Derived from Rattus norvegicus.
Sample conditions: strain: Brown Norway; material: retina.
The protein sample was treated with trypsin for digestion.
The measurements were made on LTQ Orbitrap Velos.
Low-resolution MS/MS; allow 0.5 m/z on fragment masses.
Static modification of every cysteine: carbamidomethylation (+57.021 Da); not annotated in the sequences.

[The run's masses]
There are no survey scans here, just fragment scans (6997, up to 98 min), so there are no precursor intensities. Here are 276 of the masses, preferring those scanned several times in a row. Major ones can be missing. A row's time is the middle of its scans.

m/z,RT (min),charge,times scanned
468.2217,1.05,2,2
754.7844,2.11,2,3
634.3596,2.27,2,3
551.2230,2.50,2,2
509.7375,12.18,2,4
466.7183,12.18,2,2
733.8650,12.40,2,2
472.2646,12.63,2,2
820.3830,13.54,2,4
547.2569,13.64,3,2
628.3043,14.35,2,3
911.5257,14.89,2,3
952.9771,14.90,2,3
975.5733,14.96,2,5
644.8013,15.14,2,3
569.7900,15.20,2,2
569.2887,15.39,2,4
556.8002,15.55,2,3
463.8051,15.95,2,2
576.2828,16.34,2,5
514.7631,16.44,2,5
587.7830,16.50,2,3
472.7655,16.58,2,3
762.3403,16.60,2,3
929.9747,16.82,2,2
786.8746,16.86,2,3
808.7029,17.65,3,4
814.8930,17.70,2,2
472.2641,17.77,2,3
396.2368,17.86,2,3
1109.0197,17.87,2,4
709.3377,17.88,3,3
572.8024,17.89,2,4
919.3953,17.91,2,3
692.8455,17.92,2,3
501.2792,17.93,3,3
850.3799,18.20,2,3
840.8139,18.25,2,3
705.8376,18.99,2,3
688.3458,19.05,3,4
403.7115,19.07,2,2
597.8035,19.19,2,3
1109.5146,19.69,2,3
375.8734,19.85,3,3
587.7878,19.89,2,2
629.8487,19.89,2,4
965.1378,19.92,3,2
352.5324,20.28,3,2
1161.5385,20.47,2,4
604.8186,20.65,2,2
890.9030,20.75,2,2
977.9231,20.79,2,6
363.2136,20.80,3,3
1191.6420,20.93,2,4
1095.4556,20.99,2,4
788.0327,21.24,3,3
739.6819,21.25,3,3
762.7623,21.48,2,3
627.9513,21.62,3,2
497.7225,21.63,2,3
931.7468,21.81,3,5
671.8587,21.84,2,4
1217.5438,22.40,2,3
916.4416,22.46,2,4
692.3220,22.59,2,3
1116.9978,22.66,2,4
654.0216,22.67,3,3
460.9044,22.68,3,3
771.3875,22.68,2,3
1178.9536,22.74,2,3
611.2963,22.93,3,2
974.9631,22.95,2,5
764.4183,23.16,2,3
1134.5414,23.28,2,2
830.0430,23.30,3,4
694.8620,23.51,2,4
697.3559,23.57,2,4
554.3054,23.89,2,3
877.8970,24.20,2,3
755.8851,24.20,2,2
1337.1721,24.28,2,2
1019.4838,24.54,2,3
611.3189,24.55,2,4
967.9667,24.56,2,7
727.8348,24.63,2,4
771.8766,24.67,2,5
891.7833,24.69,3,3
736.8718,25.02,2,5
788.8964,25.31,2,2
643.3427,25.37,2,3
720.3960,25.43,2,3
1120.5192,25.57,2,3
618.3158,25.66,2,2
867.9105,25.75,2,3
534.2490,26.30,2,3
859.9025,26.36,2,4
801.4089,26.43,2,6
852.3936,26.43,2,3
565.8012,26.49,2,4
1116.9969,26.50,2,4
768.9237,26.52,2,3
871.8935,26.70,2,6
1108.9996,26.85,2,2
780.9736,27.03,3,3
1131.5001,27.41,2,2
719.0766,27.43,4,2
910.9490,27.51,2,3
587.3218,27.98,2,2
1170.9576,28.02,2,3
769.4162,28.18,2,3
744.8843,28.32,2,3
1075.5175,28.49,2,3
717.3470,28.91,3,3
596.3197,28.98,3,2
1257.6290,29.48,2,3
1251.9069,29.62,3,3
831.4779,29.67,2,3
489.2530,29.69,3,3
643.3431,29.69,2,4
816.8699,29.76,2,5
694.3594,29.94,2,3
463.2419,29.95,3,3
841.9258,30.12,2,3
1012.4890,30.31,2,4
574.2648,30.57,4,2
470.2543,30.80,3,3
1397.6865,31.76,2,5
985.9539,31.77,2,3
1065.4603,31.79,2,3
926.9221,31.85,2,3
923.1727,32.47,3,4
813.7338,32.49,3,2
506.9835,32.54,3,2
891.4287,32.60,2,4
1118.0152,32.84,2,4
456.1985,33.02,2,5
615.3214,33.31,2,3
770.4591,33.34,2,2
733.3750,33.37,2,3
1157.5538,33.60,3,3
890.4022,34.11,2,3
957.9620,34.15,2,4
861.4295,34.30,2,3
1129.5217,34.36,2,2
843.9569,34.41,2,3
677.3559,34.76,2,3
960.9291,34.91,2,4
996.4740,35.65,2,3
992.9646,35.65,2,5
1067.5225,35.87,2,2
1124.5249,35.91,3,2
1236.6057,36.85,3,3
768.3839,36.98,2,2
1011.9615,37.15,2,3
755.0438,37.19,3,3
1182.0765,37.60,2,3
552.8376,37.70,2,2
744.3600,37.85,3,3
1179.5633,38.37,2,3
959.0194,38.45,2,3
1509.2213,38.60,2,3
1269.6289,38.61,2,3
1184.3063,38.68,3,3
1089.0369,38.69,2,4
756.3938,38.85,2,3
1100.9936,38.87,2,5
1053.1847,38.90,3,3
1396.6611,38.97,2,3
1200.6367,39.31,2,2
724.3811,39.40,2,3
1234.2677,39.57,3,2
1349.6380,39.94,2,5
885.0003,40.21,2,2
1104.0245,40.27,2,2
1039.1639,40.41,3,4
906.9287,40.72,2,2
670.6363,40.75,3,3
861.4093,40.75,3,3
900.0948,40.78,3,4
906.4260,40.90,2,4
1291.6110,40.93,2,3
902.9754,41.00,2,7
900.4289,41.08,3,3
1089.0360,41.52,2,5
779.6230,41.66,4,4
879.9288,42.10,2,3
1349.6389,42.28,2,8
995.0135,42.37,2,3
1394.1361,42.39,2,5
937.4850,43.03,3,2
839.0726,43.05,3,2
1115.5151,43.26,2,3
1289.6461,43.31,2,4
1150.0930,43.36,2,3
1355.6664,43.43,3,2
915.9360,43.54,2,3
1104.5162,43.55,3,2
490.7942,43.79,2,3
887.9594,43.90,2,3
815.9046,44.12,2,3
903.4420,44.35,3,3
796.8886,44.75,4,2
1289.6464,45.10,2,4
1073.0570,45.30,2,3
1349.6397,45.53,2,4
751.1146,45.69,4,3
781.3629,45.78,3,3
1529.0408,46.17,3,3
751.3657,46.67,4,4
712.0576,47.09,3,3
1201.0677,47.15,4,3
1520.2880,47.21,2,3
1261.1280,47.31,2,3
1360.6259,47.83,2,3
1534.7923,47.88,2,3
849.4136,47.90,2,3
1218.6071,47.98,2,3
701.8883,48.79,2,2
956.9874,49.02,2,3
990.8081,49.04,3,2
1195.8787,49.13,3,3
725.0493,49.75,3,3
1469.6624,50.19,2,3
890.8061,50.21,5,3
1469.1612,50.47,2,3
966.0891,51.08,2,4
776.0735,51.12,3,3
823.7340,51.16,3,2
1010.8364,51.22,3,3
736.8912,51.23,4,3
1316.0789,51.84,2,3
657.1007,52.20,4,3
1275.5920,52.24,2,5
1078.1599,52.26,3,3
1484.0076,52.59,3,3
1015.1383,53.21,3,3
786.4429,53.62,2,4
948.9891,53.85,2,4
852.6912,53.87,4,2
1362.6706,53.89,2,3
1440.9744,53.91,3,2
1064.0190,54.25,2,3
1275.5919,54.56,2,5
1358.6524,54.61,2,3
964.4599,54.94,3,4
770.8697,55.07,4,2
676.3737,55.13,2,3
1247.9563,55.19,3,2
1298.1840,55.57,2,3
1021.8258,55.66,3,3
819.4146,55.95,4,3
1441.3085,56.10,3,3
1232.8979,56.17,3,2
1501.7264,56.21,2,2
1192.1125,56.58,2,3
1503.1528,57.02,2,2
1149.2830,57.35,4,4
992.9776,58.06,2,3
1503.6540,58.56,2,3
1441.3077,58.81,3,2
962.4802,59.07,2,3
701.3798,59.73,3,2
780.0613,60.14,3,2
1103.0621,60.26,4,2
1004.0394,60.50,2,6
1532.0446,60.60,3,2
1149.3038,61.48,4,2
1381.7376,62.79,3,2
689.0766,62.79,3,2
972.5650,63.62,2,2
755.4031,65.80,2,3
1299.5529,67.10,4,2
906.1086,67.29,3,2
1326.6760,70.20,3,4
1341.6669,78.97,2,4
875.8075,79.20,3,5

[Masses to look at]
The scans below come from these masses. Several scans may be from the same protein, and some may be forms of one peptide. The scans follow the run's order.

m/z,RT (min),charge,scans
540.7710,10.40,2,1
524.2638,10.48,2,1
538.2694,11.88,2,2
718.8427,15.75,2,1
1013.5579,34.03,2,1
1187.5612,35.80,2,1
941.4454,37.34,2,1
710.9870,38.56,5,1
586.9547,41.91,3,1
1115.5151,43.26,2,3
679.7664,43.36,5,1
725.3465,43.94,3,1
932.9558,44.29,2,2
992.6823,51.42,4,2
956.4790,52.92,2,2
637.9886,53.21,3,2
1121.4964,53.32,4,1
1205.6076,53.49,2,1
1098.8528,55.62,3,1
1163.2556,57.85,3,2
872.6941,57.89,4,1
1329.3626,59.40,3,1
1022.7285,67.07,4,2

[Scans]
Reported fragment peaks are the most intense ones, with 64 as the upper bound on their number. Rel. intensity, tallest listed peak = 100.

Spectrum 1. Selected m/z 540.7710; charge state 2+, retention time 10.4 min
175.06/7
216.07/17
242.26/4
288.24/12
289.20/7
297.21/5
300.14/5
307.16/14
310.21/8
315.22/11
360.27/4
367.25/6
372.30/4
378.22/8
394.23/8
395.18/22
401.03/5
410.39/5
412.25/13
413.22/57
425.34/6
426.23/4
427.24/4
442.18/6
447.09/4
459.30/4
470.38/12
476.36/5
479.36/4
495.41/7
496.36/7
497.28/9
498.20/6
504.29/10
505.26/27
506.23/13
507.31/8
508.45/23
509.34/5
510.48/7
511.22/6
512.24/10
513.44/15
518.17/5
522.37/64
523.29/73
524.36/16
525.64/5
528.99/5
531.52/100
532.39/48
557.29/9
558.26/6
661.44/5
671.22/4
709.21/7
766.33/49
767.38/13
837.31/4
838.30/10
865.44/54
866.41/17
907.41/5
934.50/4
Top candidate: SKVGSTENMK
Reliability: 99%
Alternatives: none found
Source protein: Microtubule-associated protein 4 (Map4, Q5M7W5)
Fragment annotation: 216.07 (b2); 297.21 (b3-H2O); 315.22 (b3); 372.30 (b4); 442.18 (b5-NH3); 459.30 (b5); 497.28 (y9++); 504.29 (y4-NH3); 531.52 (precursor-H2O++); 671.22 (b7-H2O); 709.21 (y6); 766.33 (y7); 767.38 (y7 isotope); 865.44 (y8); 866.41 (y8 isotope); 934.50 (b9)

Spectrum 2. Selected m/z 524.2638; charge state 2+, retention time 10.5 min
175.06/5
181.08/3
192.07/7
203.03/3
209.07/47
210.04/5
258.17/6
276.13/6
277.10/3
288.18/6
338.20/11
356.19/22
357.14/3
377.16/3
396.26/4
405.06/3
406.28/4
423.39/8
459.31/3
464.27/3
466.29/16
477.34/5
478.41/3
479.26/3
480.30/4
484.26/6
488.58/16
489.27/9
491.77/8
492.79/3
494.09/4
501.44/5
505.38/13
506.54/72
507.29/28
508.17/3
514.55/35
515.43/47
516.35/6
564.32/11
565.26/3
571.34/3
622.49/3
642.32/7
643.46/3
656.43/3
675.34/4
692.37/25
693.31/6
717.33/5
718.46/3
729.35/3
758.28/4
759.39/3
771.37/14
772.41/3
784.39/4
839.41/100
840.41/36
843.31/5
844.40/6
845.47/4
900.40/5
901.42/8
Top candidate: AHFQSASTAK
Reliability: 99%
Alternatives: none found
Source protein: Splicing regulator ARVCF (Arvcf, B4F7F3)
Fragment annotation: 181.08 (a2); 209.07 (b2); 338.20 (b3-H2O); 356.19 (b3); 357.14 (b3 isotope); 406.28 (y4); 459.31 (y5-H2O); 466.29 (b4-H2O); 477.34 (y5); 484.26 (b4); 515.43 (precursor-H2O++); 564.32 (y6); 565.26 (y6 isotope); 571.34 (b5); 642.32 (b6); 643.46 (b6 isotope); 675.34 (y7-NH3); 692.37 (y7); 693.31 (y7 isotope); 729.35 (b7); 839.41 (y8); 840.41 (y8 isotope); 901.42 (b9)

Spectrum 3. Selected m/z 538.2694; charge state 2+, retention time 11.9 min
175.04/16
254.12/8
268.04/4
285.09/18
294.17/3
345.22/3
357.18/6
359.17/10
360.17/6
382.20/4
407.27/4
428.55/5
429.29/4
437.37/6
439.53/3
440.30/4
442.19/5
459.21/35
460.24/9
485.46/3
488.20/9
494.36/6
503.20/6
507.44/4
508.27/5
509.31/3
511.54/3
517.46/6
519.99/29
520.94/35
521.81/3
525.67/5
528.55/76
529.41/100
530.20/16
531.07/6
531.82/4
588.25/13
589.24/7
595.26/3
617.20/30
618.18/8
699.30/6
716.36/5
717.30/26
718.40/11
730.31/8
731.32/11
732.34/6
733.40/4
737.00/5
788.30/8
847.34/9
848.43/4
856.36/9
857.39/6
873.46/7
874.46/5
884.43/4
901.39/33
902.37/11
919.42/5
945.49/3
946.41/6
Top candidate: AMREENGLR
Reliability: 99%
Alternatives: none found
Source protein: Glutamine synthetase (Glul, P09606)
Fragment annotation: 175.04 (y1 or a2); 345.22 (y3); 359.17 (b3); 442.19 (y4-NH3); 459.21 (y4); 460.24 (y4 isotope); 488.20 (b4); 529.41 (precursor-H2O++); 588.25 (y5); 617.20 (b5); 618.18 (b5 isotope); 699.30 (y6-H2O); 717.30 (y6); 718.40 (y6 isotope); 731.32 (b6); 732.34 (b6 isotope); 788.30 (b7); 856.36 (y7-NH3); 857.39 (y7-NH3 isotope); 873.46 (y7); 884.43 (b8-NH3); 901.39 (b8); 902.37 (b8 isotope)

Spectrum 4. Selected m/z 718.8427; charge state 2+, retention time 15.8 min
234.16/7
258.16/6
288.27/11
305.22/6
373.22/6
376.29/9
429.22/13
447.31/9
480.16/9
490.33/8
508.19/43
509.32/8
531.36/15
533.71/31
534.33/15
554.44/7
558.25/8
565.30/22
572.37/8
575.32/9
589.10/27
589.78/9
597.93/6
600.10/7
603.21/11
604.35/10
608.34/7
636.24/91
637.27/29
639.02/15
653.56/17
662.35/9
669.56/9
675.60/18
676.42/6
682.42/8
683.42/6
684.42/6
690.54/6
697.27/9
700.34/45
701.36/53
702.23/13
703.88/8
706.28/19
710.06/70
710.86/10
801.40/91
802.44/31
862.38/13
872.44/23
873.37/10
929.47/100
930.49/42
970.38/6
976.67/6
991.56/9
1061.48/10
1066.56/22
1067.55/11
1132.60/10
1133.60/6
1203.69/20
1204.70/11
Top candidate: [+42.0106]-AEQHGAPEQAAASK
Reliability: 99%
Alternatives: none found
Source protein: Beta-crystallin B3 (Crybb3, P02524)
Fragment annotation: 234.16 (y2); 305.22 (y3); 376.29 (y4); 429.22 (y5-H2O); 447.31 (y5); 480.16 (a4); 490.33 (b4-H2O); 508.19 (b4); 509.32 (b4 isotope); 531.36 (b10++); 533.71 (y11++); 558.25 (y6-NH3); 565.30 (b5); 575.32 (y6); 597.93 (y12++); 608.34 (a6); 636.24 (b6); 637.27 (b6 isotope); 662.35 (y13++); 710.06 (precursor-H2O++); 801.40 (y8); 802.44 (y8 isotope); 862.38 (b8); 872.44 (y9); 873.37 (y9 isotope); 929.47 (y10); 930.49 (y10 isotope); 1061.48 (b10); 1066.56 (y11); 1067.55 (y11 isotope); 1132.60 (b11); 1133.60 (b11 isotope)

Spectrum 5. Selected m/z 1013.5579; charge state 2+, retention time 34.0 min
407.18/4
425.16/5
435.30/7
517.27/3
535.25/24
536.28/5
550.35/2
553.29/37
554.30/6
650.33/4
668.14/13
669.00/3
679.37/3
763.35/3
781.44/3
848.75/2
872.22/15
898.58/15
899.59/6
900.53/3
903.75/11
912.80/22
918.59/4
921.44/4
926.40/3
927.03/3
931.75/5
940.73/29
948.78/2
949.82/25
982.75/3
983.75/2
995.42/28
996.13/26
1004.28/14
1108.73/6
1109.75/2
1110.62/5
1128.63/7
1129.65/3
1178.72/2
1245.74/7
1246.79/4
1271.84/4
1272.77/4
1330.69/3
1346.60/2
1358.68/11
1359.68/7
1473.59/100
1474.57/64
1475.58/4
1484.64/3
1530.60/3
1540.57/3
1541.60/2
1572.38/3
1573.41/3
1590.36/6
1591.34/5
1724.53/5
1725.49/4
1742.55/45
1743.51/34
Top candidate: SDILLSLRPLHIDGPDHK
Reliability: 99%
Alternatives: none found
Source protein: Beta-crystallin B3 (Crybb3, P02524)
Fragment annotation: 535.25 (y5-H2O); 553.29 (y5); 554.30 (y5 isotope); 650.33 (y6-H2O); 668.14 (y6); 669.00 (y6 isotope); 763.35 (y7-H2O); 781.44 (y7); 872.22 (b16++); 898.58 (b8); 899.59 (b8 isotope); 903.75 (y16-H2O++); 912.80 (y16++); 918.59 (y8); 940.73 (b17++); 995.42 (b9); 1004.28 (precursor-H2O++); 1108.73 (b10); 1109.75 (b10 isotope); 1110.62 (y10-H2O); 1128.63 (y10); 1129.65 (y10 isotope); 1245.74 (b11); 1246.79 (b11 isotope); 1358.68 (b12); 1359.68 (b12 isotope); 1473.59 (b13); 1474.57 (b13 isotope); 1484.64 (y13); 1742.55 (b16); 1743.51 (b16 isotope)

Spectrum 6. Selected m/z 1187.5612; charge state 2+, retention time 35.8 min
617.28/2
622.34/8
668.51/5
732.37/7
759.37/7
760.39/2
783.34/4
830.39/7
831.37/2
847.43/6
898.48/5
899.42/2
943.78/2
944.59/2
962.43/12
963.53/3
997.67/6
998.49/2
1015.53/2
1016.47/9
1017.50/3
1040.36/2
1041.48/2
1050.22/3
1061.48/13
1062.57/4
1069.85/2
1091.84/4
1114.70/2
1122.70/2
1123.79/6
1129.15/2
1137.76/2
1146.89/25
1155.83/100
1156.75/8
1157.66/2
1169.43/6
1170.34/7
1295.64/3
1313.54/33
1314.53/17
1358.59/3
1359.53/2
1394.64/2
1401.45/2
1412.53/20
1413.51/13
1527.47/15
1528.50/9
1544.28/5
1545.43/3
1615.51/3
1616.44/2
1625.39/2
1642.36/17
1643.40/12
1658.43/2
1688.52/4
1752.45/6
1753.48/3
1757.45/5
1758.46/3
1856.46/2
Top candidate: KM[+15.9949]EIVDDDVPSLWAHGFQDR
Reliability: 99%
Alternatives: none found
Source protein: Beta-crystallin B3 (Crybb3, P02524)
Fragment annotation: 617.28 (b5); 622.34 (y5); 732.37 (b6); 759.37 (y6); 760.39 (y6 isotope); 847.43 (b7); 962.43 (b8); 963.53 (b8 isotope); 1016.47 (y8); 1017.50 (y8 isotope); 1050.22 (y18++); 1061.48 (b9); 1062.57 (b9 isotope); 1295.64 (y11-H2O); 1313.54 (y11); 1314.53 (y11 isotope); 1358.59 (b12); 1359.53 (b12 isotope); 1394.64 (y12-H2O); 1412.53 (y12); 1413.51 (y12 isotope)

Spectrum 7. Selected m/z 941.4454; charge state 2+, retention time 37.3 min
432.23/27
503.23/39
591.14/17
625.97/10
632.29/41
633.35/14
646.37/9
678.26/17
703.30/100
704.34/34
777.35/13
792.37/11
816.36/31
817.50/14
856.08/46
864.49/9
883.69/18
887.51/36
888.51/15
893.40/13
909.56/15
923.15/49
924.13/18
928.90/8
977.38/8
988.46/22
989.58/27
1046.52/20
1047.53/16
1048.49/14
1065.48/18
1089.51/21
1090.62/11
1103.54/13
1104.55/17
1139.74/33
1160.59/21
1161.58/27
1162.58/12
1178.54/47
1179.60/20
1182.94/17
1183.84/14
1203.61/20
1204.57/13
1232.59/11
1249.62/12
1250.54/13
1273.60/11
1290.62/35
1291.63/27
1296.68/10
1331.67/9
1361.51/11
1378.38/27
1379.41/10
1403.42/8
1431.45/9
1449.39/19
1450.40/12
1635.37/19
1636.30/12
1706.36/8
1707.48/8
Top candidate: AVCM[+15.9949]LSN[+0.9840]TTAIAEAWAR
Reliability: 40%
Alternatives: AVCM[+15.9949]LSNTTAIAEAWAR isolated at M+1 [35%]
Source protein: Tubulin alpha-1A chain (Tuba1a, P68370) (or a close relative), if the peptide is right
Fragment annotation for the leading candidate: 432.23 (y3); 503.23 (y4); 591.14 (b5); 632.29 (y5); 633.35 (y5 isotope); 646.37 (y12++); 678.26 (b6); 703.30 (y6); 704.34 (y6 isotope); 816.36 (y7); 817.50 (y7 isotope); 887.51 (y8); 888.51 (y8 isotope); 977.38 (b9-H2O); 988.46 (y9); 1089.51 (y10); 1090.62 (y10 isotope); 1161.58 (b11-H2O); 1162.58 (b11-H2O isotope); 1204.57 (y11); 1232.59 (b12-H2O); 1250.54 (b12); 1273.60 (y12-H2O); 1291.63 (y12); 1361.51 (b13-H2O)

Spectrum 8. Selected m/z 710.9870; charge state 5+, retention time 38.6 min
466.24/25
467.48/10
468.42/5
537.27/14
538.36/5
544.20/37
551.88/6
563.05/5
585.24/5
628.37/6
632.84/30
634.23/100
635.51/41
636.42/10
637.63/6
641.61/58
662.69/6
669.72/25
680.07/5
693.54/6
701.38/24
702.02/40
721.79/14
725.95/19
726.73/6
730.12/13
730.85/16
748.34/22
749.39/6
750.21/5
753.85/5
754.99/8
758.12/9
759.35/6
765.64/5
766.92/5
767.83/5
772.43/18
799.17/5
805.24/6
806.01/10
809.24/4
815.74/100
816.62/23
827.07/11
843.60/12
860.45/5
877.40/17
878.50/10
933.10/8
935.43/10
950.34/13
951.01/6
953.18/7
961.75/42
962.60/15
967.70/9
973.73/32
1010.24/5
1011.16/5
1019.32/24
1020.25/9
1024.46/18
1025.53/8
Top candidate: RSDILLSLRPLHIDGPDHKLHLFENPAFSGR
Reliability: 99%
Alternatives: none found
Source protein: Beta-crystallin B3 (Crybb3, P02524)
Fragment annotation: 466.24 (y4); 537.27 (y5); 538.36 (y5 isotope); 585.24 (b5); 632.84 (b11++); 634.23 (y6); 641.61 (y17+++); 701.38 (b12++); 748.34 (y7); 749.39 (y7 isotope); 758.12 (b13++); 815.74 (b14++); 877.40 (y8); 878.50 (y8 isotope); 933.10 (y16++); 950.34 (b17++); 961.75 (y17++); 1019.32 (y18++); 1024.46 (y9); 1025.53 (y9 isotope)

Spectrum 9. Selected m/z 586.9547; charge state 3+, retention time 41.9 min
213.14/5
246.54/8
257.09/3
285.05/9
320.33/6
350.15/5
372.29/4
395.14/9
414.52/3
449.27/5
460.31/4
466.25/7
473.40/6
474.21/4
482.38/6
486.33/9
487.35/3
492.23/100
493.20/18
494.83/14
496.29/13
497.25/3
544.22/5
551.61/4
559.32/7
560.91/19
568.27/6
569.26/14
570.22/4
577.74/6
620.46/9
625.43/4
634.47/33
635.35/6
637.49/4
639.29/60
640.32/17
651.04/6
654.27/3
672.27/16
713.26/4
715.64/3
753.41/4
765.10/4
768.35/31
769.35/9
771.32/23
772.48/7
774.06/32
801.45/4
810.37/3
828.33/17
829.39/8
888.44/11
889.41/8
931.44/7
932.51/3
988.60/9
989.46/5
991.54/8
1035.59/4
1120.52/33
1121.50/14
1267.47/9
Top candidate: VIN[+0.9840]GTWVGYEFPGYR
Reliability: 95%
Alternatives: none found
Source protein: Beta-crystallin B3 (Crybb3, P02524)
Fragment annotation: 213.14 (b2); 246.54 (y4++); 395.14 (y3); 466.25 (y7++); 486.33 (b5 or y8-NH3++); 492.23 (y4); 493.20 (y4 isotope); 494.83 (y8++); 496.29 (b9++); 544.22 (y9++); 560.91 (b10++); 625.43 (b11-H2O++); 634.47 (b11++); 637.49 (y10++); 639.29 (y5); 640.32 (y5 isotope); 654.27 (b6-H2O); 672.27 (b6); 753.41 (b7-H2O); 768.35 (y6); 769.35 (y6 isotope); 771.32 (b7); 772.48 (b7 isotope); 774.06 (y13++); 810.37 (b8-H2O); 828.33 (b8); 829.39 (b8 isotope); 931.44 (y7); 932.51 (y7 isotope); 991.54 (b9); 1120.52 (b10); 1121.50 (b10 isotope); 1267.47 (b11)

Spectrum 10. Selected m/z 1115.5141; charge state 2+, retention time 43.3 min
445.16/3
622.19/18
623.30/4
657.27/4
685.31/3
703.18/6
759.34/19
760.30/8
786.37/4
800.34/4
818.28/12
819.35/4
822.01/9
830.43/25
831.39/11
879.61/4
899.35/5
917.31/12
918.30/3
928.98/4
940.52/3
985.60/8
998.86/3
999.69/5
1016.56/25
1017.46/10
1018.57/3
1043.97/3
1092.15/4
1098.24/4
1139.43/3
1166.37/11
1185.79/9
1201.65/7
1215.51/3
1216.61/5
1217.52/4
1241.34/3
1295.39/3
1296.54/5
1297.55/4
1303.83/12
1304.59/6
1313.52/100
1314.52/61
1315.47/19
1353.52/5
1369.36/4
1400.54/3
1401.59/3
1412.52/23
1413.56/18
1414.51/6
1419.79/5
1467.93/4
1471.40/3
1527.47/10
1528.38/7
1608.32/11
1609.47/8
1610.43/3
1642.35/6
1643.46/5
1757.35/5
Relative to scan 6, the neutral mass is about 144.09 Da lighter. Recurring here: scan 6's y5, y6, y8, y11 and y12. Shifted by that mass: scan 6's b7 to 703.18 (b6 here), b8 to 818.28 (b7 here), b9 to 917.31 (b8 here).
Top candidate: MEIVDDDVPSLWAHGFQDR
Reliability: 99%
Alternatives: none found
Source protein: Beta-crystallin B3 (Crybb3, P02524)
Fragment annotation: 445.16 (a4); 622.19 (y5); 623.30 (y5 isotope); 657.27 (y11++); 685.31 (b6-H2O); 703.18 (b6); 759.34 (y6); 760.30 (y6 isotope); 800.34 (b7-H2O); 818.28 (b7); 819.35 (b7 isotope); 822.01 (y14++); 830.43 (y7); 831.39 (y7 isotope); 879.61 (y15++); 899.35 (b8-H2O); 917.31 (b8); 918.30 (b8 isotope); 928.98 (y16++); 985.60 (y17++); 1016.56 (y8); 1017.46 (y8 isotope); 1216.61 (y10); 1217.52 (y10 isotope); 1296.54 (y11-NH3); 1297.55 (y11-NH3 isotope); 1313.52 (y11); 1314.52 (y11 isotope); 1400.54 (b12); 1401.59 (b12 isotope); 1412.52 (y12); 1413.56 (y12 isotope); 1471.40 (b13); 1527.47 (y13); 1528.38 (y13 isotope)

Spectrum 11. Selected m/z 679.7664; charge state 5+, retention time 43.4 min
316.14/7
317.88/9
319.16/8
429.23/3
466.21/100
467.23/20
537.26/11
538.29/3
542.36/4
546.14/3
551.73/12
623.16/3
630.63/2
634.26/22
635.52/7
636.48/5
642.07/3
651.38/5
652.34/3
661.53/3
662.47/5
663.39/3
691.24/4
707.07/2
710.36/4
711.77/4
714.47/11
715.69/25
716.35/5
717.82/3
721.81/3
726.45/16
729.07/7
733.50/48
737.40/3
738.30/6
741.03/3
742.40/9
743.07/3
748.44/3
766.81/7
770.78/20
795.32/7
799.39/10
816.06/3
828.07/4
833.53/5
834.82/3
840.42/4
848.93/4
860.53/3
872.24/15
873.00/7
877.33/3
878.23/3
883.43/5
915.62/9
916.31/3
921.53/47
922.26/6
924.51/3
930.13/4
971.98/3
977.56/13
Against scan 8, this peptide measures about 156.10 Da lighter. Recurring here: scan 8's y4, y5, y6, y7 and y8. Moved by the same mass, divided by the ion's charge: scan 8's b5 to 429.23 (b4 here), b17++ to 872.24 (b16++ here).
Top candidate: SDILLSLRPLHIDGPDHKLHLFENPAFSGR
Reliability: 90%
Alternatives: none found
Source protein: Beta-crystallin B3 (Crybb3, P02524)
Fragment annotation: 316.14 (b3); 317.88 (y6++); 319.16 (y3); 429.23 (b4); 466.21 (y4); 467.23 (y4 isotope); 537.26 (y5); 538.29 (y5 isotope); 542.36 (b5); 634.26 (y6); 714.47 (a7); 742.40 (b7); 748.44 (y7); 872.24 (b16++); 877.33 (y8); 921.53 (b24+++); 977.56 (b9-H2O)

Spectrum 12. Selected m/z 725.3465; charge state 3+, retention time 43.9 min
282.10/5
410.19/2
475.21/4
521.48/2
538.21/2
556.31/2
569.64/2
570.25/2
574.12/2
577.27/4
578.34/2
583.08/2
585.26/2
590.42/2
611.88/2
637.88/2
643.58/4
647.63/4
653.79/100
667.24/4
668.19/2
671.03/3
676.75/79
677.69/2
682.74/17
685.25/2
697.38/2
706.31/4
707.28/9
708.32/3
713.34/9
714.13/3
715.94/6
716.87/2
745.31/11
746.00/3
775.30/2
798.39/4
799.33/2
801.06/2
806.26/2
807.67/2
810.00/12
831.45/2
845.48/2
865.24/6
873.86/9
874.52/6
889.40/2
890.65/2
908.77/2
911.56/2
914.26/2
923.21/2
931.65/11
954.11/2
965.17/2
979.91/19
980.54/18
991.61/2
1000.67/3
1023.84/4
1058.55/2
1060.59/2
Top candidate: AGSPDQEGFFNLLSHVQGDR
Reliability: 99%
Alternatives: none found
Source protein: Purkinje cell protein 2 (Pcp2, A0A8I5ZW35)
Fragment annotation: 475.21 (y4); 538.21 (b6-H2O); 574.12 (y5); 643.58 (y11++); 653.79 (y17+++); 667.24 (b7-H2O); 668.19 (b7-H2O isotope); 676.75 (y18-H2O+++); 682.74 (y18+++); 745.31 (y13++); 798.39 (y7); 799.33 (y7 isotope); 810.00 (y14++); 873.86 (y15++); 931.65 (y16++); 979.91 (y17++); 1000.67 (b19++); 1023.84 (y18++)

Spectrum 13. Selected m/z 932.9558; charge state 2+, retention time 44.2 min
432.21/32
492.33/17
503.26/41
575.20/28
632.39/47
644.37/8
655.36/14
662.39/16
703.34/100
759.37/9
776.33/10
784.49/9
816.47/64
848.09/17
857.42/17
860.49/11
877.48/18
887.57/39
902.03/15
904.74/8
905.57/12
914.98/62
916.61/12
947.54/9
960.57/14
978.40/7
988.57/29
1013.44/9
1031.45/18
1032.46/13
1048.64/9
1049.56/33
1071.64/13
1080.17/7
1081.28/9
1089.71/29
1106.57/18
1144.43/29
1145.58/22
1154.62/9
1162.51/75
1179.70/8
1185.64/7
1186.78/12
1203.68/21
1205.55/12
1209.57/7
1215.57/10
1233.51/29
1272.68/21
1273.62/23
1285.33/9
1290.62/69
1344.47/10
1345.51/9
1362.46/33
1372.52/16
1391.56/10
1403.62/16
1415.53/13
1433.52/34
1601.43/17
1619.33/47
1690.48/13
Top candidate: AVCMLSNTTAIAEAWAR
Reliability: 99%
Alternatives: none found
Source protein: Tubulin alpha-1A chain (Tuba1a, P68370) (or a close relative)
Fragment annotation: 432.21 (y3); 503.26 (y4); 575.20 (b5); 632.39 (y5); 644.37 (b6-H2O); 662.39 (b6); 703.34 (y6); 759.37 (b7-NH3); 776.33 (b7); 816.47 (y7); 848.09 (y15++); 860.49 (b8-NH3); 877.48 (b8); 887.57 (y8); 978.40 (b9); 988.57 (y9); 1031.45 (b10-H2O); 1049.56 (b10); 1071.64 (y10-H2O); 1089.71 (y10); 1144.43 (b11-H2O); 1145.58 (b11-H2O isotope); 1162.51 (b11); 1185.64 (y11-H2O); 1203.68 (y11); 1205.55 (a12); 1215.57 (b12-H2O); 1233.51 (b12); 1272.68 (y12-H2O); 1273.62 (y12-NH3); 1290.62 (y12); 1344.47 (b13-H2O); 1345.51 (b13-H2O isotope); 1362.46 (b13); 1403.62 (y13); 1415.53 (b14-H2O); 1433.52 (b14)

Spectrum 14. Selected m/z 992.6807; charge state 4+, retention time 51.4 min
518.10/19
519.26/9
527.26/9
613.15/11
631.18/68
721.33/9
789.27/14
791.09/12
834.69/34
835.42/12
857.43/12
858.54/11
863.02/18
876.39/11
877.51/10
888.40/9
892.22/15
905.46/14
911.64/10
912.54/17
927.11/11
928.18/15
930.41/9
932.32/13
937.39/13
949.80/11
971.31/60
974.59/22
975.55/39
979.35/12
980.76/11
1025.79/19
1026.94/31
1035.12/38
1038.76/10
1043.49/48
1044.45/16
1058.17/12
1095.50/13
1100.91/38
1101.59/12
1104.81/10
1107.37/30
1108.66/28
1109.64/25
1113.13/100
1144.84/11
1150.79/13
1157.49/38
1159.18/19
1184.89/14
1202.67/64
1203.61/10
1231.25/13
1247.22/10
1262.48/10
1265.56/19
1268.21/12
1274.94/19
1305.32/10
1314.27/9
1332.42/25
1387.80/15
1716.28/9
Top candidate: CVEELPEWNFDGSSTFQSEGSNSDMYLHPVAMFR isolated at M+1
Reliability: 55%
Alternatives: CVEELPEWNFDGSSTFQSEGSN[+0.9840]SDMYLHPVAMFR [20%]; CVEELPEWNFDGSSTFQ[+0.9840]SEGSNSDMYLHPVAMFR [10%]
Source protein: Glutamine synthetase (Glul, P09606)
Fragment annotation for the leading candidate: 518.10 (b4); 613.15 (b5-H2O); 631.18 (b5); 791.09 (y13++); 834.69 (y14++); 857.43 (y7 or b7); 863.02 (y15++); 971.31 (y17++); 975.55 (y26+++); 1035.12 (y18++); 1043.49 (b8); 1044.45 (b8 isotope); 1108.66 (y19++); 1113.13 (b19-H2O++ or y29+++); 1157.49 (b9); 1159.18 (y20++); 1202.67 (y21++); 1274.94 (y23++); 1332.42 (y24++)

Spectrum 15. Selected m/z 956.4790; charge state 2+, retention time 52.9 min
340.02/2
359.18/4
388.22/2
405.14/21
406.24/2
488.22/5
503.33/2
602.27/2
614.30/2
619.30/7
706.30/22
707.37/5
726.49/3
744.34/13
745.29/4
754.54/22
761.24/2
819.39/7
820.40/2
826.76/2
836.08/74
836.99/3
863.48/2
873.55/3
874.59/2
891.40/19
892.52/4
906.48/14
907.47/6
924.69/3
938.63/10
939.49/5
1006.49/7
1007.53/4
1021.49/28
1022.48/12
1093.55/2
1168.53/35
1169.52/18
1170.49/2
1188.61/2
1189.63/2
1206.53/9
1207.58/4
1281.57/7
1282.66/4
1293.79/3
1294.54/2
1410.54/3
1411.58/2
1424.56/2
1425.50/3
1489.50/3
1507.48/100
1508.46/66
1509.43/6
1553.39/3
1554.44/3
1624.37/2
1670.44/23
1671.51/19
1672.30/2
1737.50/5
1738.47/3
Top candidate: LQYPELFDSLSMEALR
Reliability: 99%
Alternatives: none found
Source protein: Retinaldehyde-binding protein 1 (Rlbp1, A6JC48)
Fragment annotation: 359.18 (y3); 388.22 (b3-NH3); 405.14 (b3); 406.24 (b3 isotope); 488.22 (y4); 602.27 (y5-NH3); 614.30 (b5-NH3); 619.30 (y5); 706.30 (y6); 707.37 (y6 isotope); 744.34 (b6); 745.29 (b6 isotope); 754.54 (y13++); 819.39 (y7); 820.40 (y7 isotope); 836.08 (y14++); 891.40 (b7); 892.52 (b7 isotope); 906.48 (y8); 907.47 (y8 isotope); 1006.49 (b8); 1007.53 (b8 isotope); 1021.49 (y9); 1022.48 (y9 isotope); 1093.55 (b9); 1168.53 (y10); 1169.52 (y10 isotope); 1188.61 (b10-H2O); 1206.53 (b10); 1207.58 (b10 isotope); 1281.57 (y11); 1282.66 (y11 isotope); 1410.54 (y12); 1411.58 (y12 isotope); 1424.56 (b12); 1507.48 (y13); 1508.46 (y13 isotope)

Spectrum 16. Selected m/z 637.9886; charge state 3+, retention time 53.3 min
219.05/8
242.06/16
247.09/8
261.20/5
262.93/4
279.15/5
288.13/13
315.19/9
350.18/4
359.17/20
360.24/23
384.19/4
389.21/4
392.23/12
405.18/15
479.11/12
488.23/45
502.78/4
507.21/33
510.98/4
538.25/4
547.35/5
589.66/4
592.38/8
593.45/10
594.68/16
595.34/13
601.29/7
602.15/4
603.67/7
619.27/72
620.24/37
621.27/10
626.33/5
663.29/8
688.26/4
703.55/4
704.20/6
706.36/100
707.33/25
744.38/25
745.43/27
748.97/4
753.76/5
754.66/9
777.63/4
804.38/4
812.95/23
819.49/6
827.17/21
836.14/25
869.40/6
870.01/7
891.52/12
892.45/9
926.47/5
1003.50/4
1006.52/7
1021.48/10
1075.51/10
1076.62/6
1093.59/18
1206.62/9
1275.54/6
Same neutral mass as scan 15, in a different charge state and at about the same time. Recurring here: that scan's y3, y4, y5, y6, y7, y9, y13++ and y14++.
Top candidate: LQYPELFDSLSMEALR
Reliability: 99%
Alternatives: none found
Source protein: Retinaldehyde-binding protein 1 (Rlbp1, A6JC48)
Fragment annotation: 242.06 (b2); 288.13 (y2); 359.17 (y3); 405.18 (b3); 488.23 (y4); 538.25 (b9-H2O++); 547.35 (b9++); 594.68 (b10-H2O++); 601.29 (y5-H2O); 619.27 (y5); 620.24 (y5 isotope); 688.26 (y6-H2O); 706.36 (y6); 707.33 (y6 isotope); 744.38 (b6); 745.43 (y13-H2O++); 754.66 (y13++); 812.95 (b14++); 819.49 (y7); 836.14 (y14++); 869.40 (b15++); 891.52 (b7); 1003.50 (y9-H2O); 1006.52 (b8); 1021.48 (y9); 1075.51 (b9-H2O); 1076.62 (b9-H2O isotope); 1093.59 (b9); 1206.62 (b10); 1275.54 (b11-H2O)

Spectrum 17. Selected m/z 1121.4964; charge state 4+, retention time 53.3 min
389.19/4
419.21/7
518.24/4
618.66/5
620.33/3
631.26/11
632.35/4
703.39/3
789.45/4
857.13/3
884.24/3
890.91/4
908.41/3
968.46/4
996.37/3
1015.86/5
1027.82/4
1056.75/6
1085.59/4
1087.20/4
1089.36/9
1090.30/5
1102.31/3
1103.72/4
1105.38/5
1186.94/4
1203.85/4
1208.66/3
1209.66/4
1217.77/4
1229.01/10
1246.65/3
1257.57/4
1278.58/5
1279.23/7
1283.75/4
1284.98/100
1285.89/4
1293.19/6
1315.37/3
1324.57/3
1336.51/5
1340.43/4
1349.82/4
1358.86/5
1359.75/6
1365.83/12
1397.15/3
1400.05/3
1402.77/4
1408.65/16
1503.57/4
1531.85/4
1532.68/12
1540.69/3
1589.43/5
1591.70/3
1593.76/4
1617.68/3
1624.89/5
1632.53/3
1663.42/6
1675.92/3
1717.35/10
Top candidate: CVEELPEWNFDGSSTFQSEGSNSDMYLHPVAMFRDPFR isolated at M+1
Reliability: 85%
Alternatives: CVEELPEWNFDGSSTFQSEGSN[+0.9840]SDMYLHPVAMFRDPFR [5%]
Source protein: Glutamine synthetase (Glul, P09606)
Fragment annotation for the leading candidate: 389.19 (b3); 518.24 (b4); 631.26 (b5); 632.35 (b5 isotope); 968.46 (y7); 1229.01 (y21++); 1284.98 (y33+++); 1408.65 (b25-H2O++ or y36+++); 1532.68 (y27++); 1663.42 (y29++)

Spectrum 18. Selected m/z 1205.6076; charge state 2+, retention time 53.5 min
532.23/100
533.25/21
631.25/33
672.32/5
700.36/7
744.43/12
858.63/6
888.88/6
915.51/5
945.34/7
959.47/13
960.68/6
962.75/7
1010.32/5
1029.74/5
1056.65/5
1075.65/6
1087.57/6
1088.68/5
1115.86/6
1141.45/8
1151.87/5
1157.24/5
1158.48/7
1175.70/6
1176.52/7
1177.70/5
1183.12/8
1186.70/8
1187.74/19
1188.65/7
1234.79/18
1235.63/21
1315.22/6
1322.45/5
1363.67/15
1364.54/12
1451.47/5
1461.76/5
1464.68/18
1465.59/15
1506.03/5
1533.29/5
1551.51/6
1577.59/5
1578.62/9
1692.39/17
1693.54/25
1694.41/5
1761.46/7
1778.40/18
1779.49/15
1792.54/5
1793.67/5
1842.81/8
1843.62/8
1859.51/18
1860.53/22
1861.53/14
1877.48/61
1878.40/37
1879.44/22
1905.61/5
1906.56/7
Top candidate: unidentified

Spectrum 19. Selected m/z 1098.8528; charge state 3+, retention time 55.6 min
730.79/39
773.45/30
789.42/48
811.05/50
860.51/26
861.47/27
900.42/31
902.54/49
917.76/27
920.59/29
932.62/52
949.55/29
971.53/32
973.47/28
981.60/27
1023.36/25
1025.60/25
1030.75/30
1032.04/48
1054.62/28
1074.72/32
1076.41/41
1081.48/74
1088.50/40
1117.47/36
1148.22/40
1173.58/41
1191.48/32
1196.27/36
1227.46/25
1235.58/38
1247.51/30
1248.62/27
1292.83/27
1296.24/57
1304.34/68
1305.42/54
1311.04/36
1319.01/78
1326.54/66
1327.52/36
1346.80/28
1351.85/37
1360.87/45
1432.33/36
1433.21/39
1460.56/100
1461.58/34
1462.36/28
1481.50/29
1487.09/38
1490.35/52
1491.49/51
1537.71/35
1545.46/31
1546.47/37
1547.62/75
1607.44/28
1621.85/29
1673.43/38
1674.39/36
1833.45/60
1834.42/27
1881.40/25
Top candidate: SILTN[+0.9840]ISDVHQNMGYCPQFDAIDDLLTGR
Reliability: 35%
Alternatives: SILTNISDVHQN[+0.9840]MGYCPQFDAIDDLLTGR [30%]; SILTNISDVHQ[+0.9840]NMGYCPQFDAIDDLLTGR [20%]
Source protein: P-type phospholipid transporter (Abca4, A6HVF7)
Fragment annotation for the leading candidate: 789.42 (y7); 811.05 (y14++); 902.54 (y8); 917.76 (b16++); 973.47 (y9); 1030.75 (b18++); 1081.48 (b10); 1088.50 (y10); 1235.58 (y11); 1311.04 (b23++); 1326.54 (y23++); 1460.56 (y13); 1461.58 (y13 isotope); 1481.50 (b26++); 1547.62 (y27++)

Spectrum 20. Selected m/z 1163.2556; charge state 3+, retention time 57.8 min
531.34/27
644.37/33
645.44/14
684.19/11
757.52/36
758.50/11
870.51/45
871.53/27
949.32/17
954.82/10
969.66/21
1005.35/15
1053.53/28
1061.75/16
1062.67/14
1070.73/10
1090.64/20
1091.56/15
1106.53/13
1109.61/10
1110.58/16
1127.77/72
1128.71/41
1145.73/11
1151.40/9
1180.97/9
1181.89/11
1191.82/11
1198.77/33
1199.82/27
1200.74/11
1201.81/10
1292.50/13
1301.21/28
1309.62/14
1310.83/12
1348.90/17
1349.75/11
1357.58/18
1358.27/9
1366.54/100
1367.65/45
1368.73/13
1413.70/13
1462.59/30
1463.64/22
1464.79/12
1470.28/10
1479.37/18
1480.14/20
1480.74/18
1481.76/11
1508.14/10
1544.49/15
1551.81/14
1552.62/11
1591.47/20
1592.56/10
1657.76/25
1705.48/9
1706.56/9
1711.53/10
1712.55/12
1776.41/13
Top candidate: DVLFLKDCVGSEVENACANPAAGTVILLENLR
Reliability: 99%
Alternatives: none found
Source protein: Phosphoglycerate kinase 1 (Pgk1, P16617)
Fragment annotation: 531.34 (y4); 644.37 (y5); 645.44 (y5 isotope); 684.19 (y13++); 757.52 (y6); 758.50 (y6 isotope); 870.51 (y7); 871.53 (y7 isotope); 949.32 (y18++); 969.66 (y8); 1005.35 (y28+++ or y19-NH3++); 1061.75 (b19++); 1070.73 (y9); 1090.64 (b9); 1091.56 (b9 isotope); 1127.77 (y10 or y21++); 1145.73 (b21++); 1180.97 (b22++); 1198.77 (y11); 1309.62 (b25++); 1348.90 (y13-H2O); 1349.75 (y13-H2O isotope); 1366.54 (b26++ or y13); 1413.70 (b27-H2O++); 1462.59 (b13); 1463.64 (b13 isotope); 1470.28 (b28-H2O++); 1479.37 (b28++); 1480.74 (y14); 1481.76 (y14 isotope); 1551.81 (y15); 1552.62 (y15 isotope); 1657.76 (b31++)

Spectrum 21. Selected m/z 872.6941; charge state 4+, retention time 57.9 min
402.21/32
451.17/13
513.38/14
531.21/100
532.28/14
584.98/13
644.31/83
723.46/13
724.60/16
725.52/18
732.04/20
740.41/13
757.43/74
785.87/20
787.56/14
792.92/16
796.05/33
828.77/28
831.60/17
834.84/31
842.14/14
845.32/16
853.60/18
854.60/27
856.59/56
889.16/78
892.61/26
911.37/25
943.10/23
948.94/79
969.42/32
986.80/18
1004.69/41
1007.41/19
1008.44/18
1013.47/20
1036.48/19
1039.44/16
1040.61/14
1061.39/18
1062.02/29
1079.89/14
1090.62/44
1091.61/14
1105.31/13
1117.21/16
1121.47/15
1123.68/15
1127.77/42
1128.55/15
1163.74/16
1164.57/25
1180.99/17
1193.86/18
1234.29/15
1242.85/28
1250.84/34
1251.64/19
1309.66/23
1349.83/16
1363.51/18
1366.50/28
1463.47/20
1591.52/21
The same neutral mass as scan 20, in a different charge state and at about the same time. Recurring here: scan 20's b19++, b22++, b25++, y4, y5, y6, y8 and y18++.
Top candidate: DVLFLKDCVGSEVENACANPAAGTVILLENLR
Reliability: 99%
Alternatives: none found
Source protein: Phosphoglycerate kinase 1 (Pgk1, P16617)
Fragment annotation: 402.21 (y3); 531.21 (y4); 532.28 (y4 isotope); 644.31 (y5); 732.04 (b13++); 740.41 (y6-NH3); 757.43 (y6); 831.60 (b7); 853.60 (b15++ or y7-NH3); 856.59 (y16++); 889.16 (b16++); 948.94 (y18++); 969.42 (y8); 1004.69 (b18++); 1013.47 (y19++); 1061.39 (b19++); 1090.62 (b9); 1091.61 (b9 isotope); 1127.77 (y10 or y21++); 1180.99 (b22++); 1309.66 (b25++); 1363.51 (b12); 1366.50 (b26++ or y13)

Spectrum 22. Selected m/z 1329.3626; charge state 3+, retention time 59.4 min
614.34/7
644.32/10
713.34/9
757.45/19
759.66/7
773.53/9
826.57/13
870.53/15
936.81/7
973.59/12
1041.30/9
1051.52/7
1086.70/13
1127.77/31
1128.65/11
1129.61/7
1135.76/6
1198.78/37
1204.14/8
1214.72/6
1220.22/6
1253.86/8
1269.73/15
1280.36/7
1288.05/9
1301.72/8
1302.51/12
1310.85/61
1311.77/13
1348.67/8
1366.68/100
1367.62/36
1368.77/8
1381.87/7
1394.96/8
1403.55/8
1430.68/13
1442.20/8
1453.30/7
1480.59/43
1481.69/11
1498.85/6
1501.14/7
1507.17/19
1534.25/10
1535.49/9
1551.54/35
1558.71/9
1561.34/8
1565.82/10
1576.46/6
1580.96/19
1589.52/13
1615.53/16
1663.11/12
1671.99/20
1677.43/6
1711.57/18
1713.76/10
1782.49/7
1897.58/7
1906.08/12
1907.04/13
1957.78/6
Against scan 21, the neutral mass is about 498.32 Da heavier. The peaks in common include that scan's y5 and y6. Shifted by that mass, divided by the ion's charge: that scan's b18++ to 1253.86 (b23++ here), b19++ to 1310.85 (b24++ here), b25++ to 1558.71 (b30++ here).
Top candidate: SLLGKDVLFLKDCVGSEVENACANPAAGTVILLENLR
Reliability: 99%
Alternatives: none found
Source protein: Phosphoglycerate kinase 1 (Pgk1, P16617)
Fragment annotation: 614.34 (b6); 644.32 (y5); 713.34 (b7); 757.45 (y6); 826.57 (b8); 870.53 (y7); 973.59 (b9); 1086.70 (b10); 1127.77 (y10 or y21++); 1198.78 (y11); 1214.72 (b11); 1253.86 (b23++); 1269.73 (y12); 1310.85 (b24++); 1348.67 (y13-H2O); 1366.68 (y13); 1367.62 (y13 isotope); 1394.96 (b26++); 1430.68 (b27++); 1480.59 (y14); 1481.69 (y14 isotope); 1507.17 (y28++); 1551.54 (y15); 1558.71 (b30++); 1580.96 (y29++); 1615.53 (b31++); 1663.11 (b32-H2O++); 1671.99 (b32++); 1897.58 (b36-H2O++)

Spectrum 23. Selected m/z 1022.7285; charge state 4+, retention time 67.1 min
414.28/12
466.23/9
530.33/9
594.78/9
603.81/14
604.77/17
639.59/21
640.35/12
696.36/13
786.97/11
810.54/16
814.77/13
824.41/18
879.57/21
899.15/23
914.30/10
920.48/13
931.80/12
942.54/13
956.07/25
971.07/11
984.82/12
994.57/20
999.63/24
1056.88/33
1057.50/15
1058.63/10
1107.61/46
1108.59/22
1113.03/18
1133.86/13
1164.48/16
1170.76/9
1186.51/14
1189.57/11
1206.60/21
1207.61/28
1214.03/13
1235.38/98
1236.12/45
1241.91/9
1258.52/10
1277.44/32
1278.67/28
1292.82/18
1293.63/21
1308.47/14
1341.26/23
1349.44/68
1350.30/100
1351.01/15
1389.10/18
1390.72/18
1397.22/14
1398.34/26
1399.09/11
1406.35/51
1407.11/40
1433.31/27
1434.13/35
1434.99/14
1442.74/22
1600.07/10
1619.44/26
Top candidate: AAFSCDKVDIVAINDPFIDLNYMVYMFQYDSTHGK
Reliability: 90%
Alternatives: none found
Source protein: Glyceraldehyde-3-phosphate dehydrogenase (Gapdh, P04797)
Fragment annotation: 603.81 (b11++); 639.59 (b12++); 810.54 (b15++); 879.57 (b8); 942.54 (y15++); 994.57 (b9 or y25+++); 1056.88 (y17++); 1107.61 (b10); 1108.59 (b10 isotope); 1113.03 (y18++); 1186.51 (y19++); 1189.57 (b11-NH3); 1206.60 (b11); 1235.38 (y20++); 1241.91 (b22++); 1277.44 (b12); 1292.82 (y21++); 1349.44 (y22++); 1390.72 (b13); 1406.35 (y23++)

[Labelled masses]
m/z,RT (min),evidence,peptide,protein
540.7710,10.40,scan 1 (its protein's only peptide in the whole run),SKVGSTENMK,Map4 (rests on one peptide)
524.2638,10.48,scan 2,AHFQSASTAK,Arvcf
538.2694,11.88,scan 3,AMREENGLR,Glul
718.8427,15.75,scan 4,[+42.0106]-AEQHGAPEQAAASK,Crybb3
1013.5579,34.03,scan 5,SDILLSLRPLHIDGPDHK,Crybb3
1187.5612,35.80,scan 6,KM[+15.9949]EIVDDDVPSLWAHGFQDR,Crybb3
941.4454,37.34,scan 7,AVCM[+15.9949]LSN[+0.9840]TTAIAEAWAR (only a guess),"Tuba1a (or a close relative), if the peptide is right"
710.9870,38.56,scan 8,RSDILLSLRPLHIDGPDHKLHLFENPAFSGR,Crybb3
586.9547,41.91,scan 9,VIN[+0.9840]GTWVGYEFPGYR,Crybb3
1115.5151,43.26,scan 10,MEIVDDDVPSLWAHGFQDR,Crybb3
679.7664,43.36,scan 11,SDILLSLRPLHIDGPDHKLHLFENPAFSGR,Crybb3
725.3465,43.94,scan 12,AGSPDQEGFFNLLSHVQGDR,Pcp2
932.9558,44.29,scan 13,AVCMLSNTTAIAEAWAR,Tuba1a (or a close relative)
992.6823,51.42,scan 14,CVEELPEWNFDGSSTFQSEGSNSDMYLHPVAMFR isolated at M+1 (modification uncertain),Glul
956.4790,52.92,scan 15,LQYPELFDSLSMEALR,Rlbp1
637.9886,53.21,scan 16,LQYPELFDSLSMEALR,Rlbp1
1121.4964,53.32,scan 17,CVEELPEWNFDGSSTFQSEGSNSDMYLHPVAMFRDPFR isolated at M+1,Glul
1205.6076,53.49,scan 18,unlabelled,-
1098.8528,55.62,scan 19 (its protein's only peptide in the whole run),SILTN[+0.9840]ISDVHQNMGYCPQFDAIDDLLTGR (site uncertain),Abca4 (rests on one peptide)
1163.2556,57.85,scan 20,DVLFLKDCVGSEVENACANPAAGTVILLENLR,Pgk1
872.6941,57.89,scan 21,DVLFLKDCVGSEVENACANPAAGTVILLENLR,Pgk1
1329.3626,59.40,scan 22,SLLGKDVLFLKDCVGSEVENACANPAAGTVILLENLR,Pgk1
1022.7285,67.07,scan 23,AAFSCDKVDIVAINDPFIDLNYMVYMFQYDSTHGK,Gapdh

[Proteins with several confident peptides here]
- Scans 3, 14 and 17: 3 peptides of Glutamine synthetase (Glul, P09606). These scans cover residues 53-90 and 260-268 of its 373 residues.
- Scans 4, 5, 6, 8, 9, 10 and 11: 7 peptides of Beta-crystallin B3 (Crybb3, P02524). These scans cover residues 2-15, 97-147 and 153-167 of its 211 residues.
- Scans 20, 21 and 22: 2 peptides of Phosphoglycerate kinase 1 (Pgk1, P16617). These scans cover residues 87-123 of its 417 residues.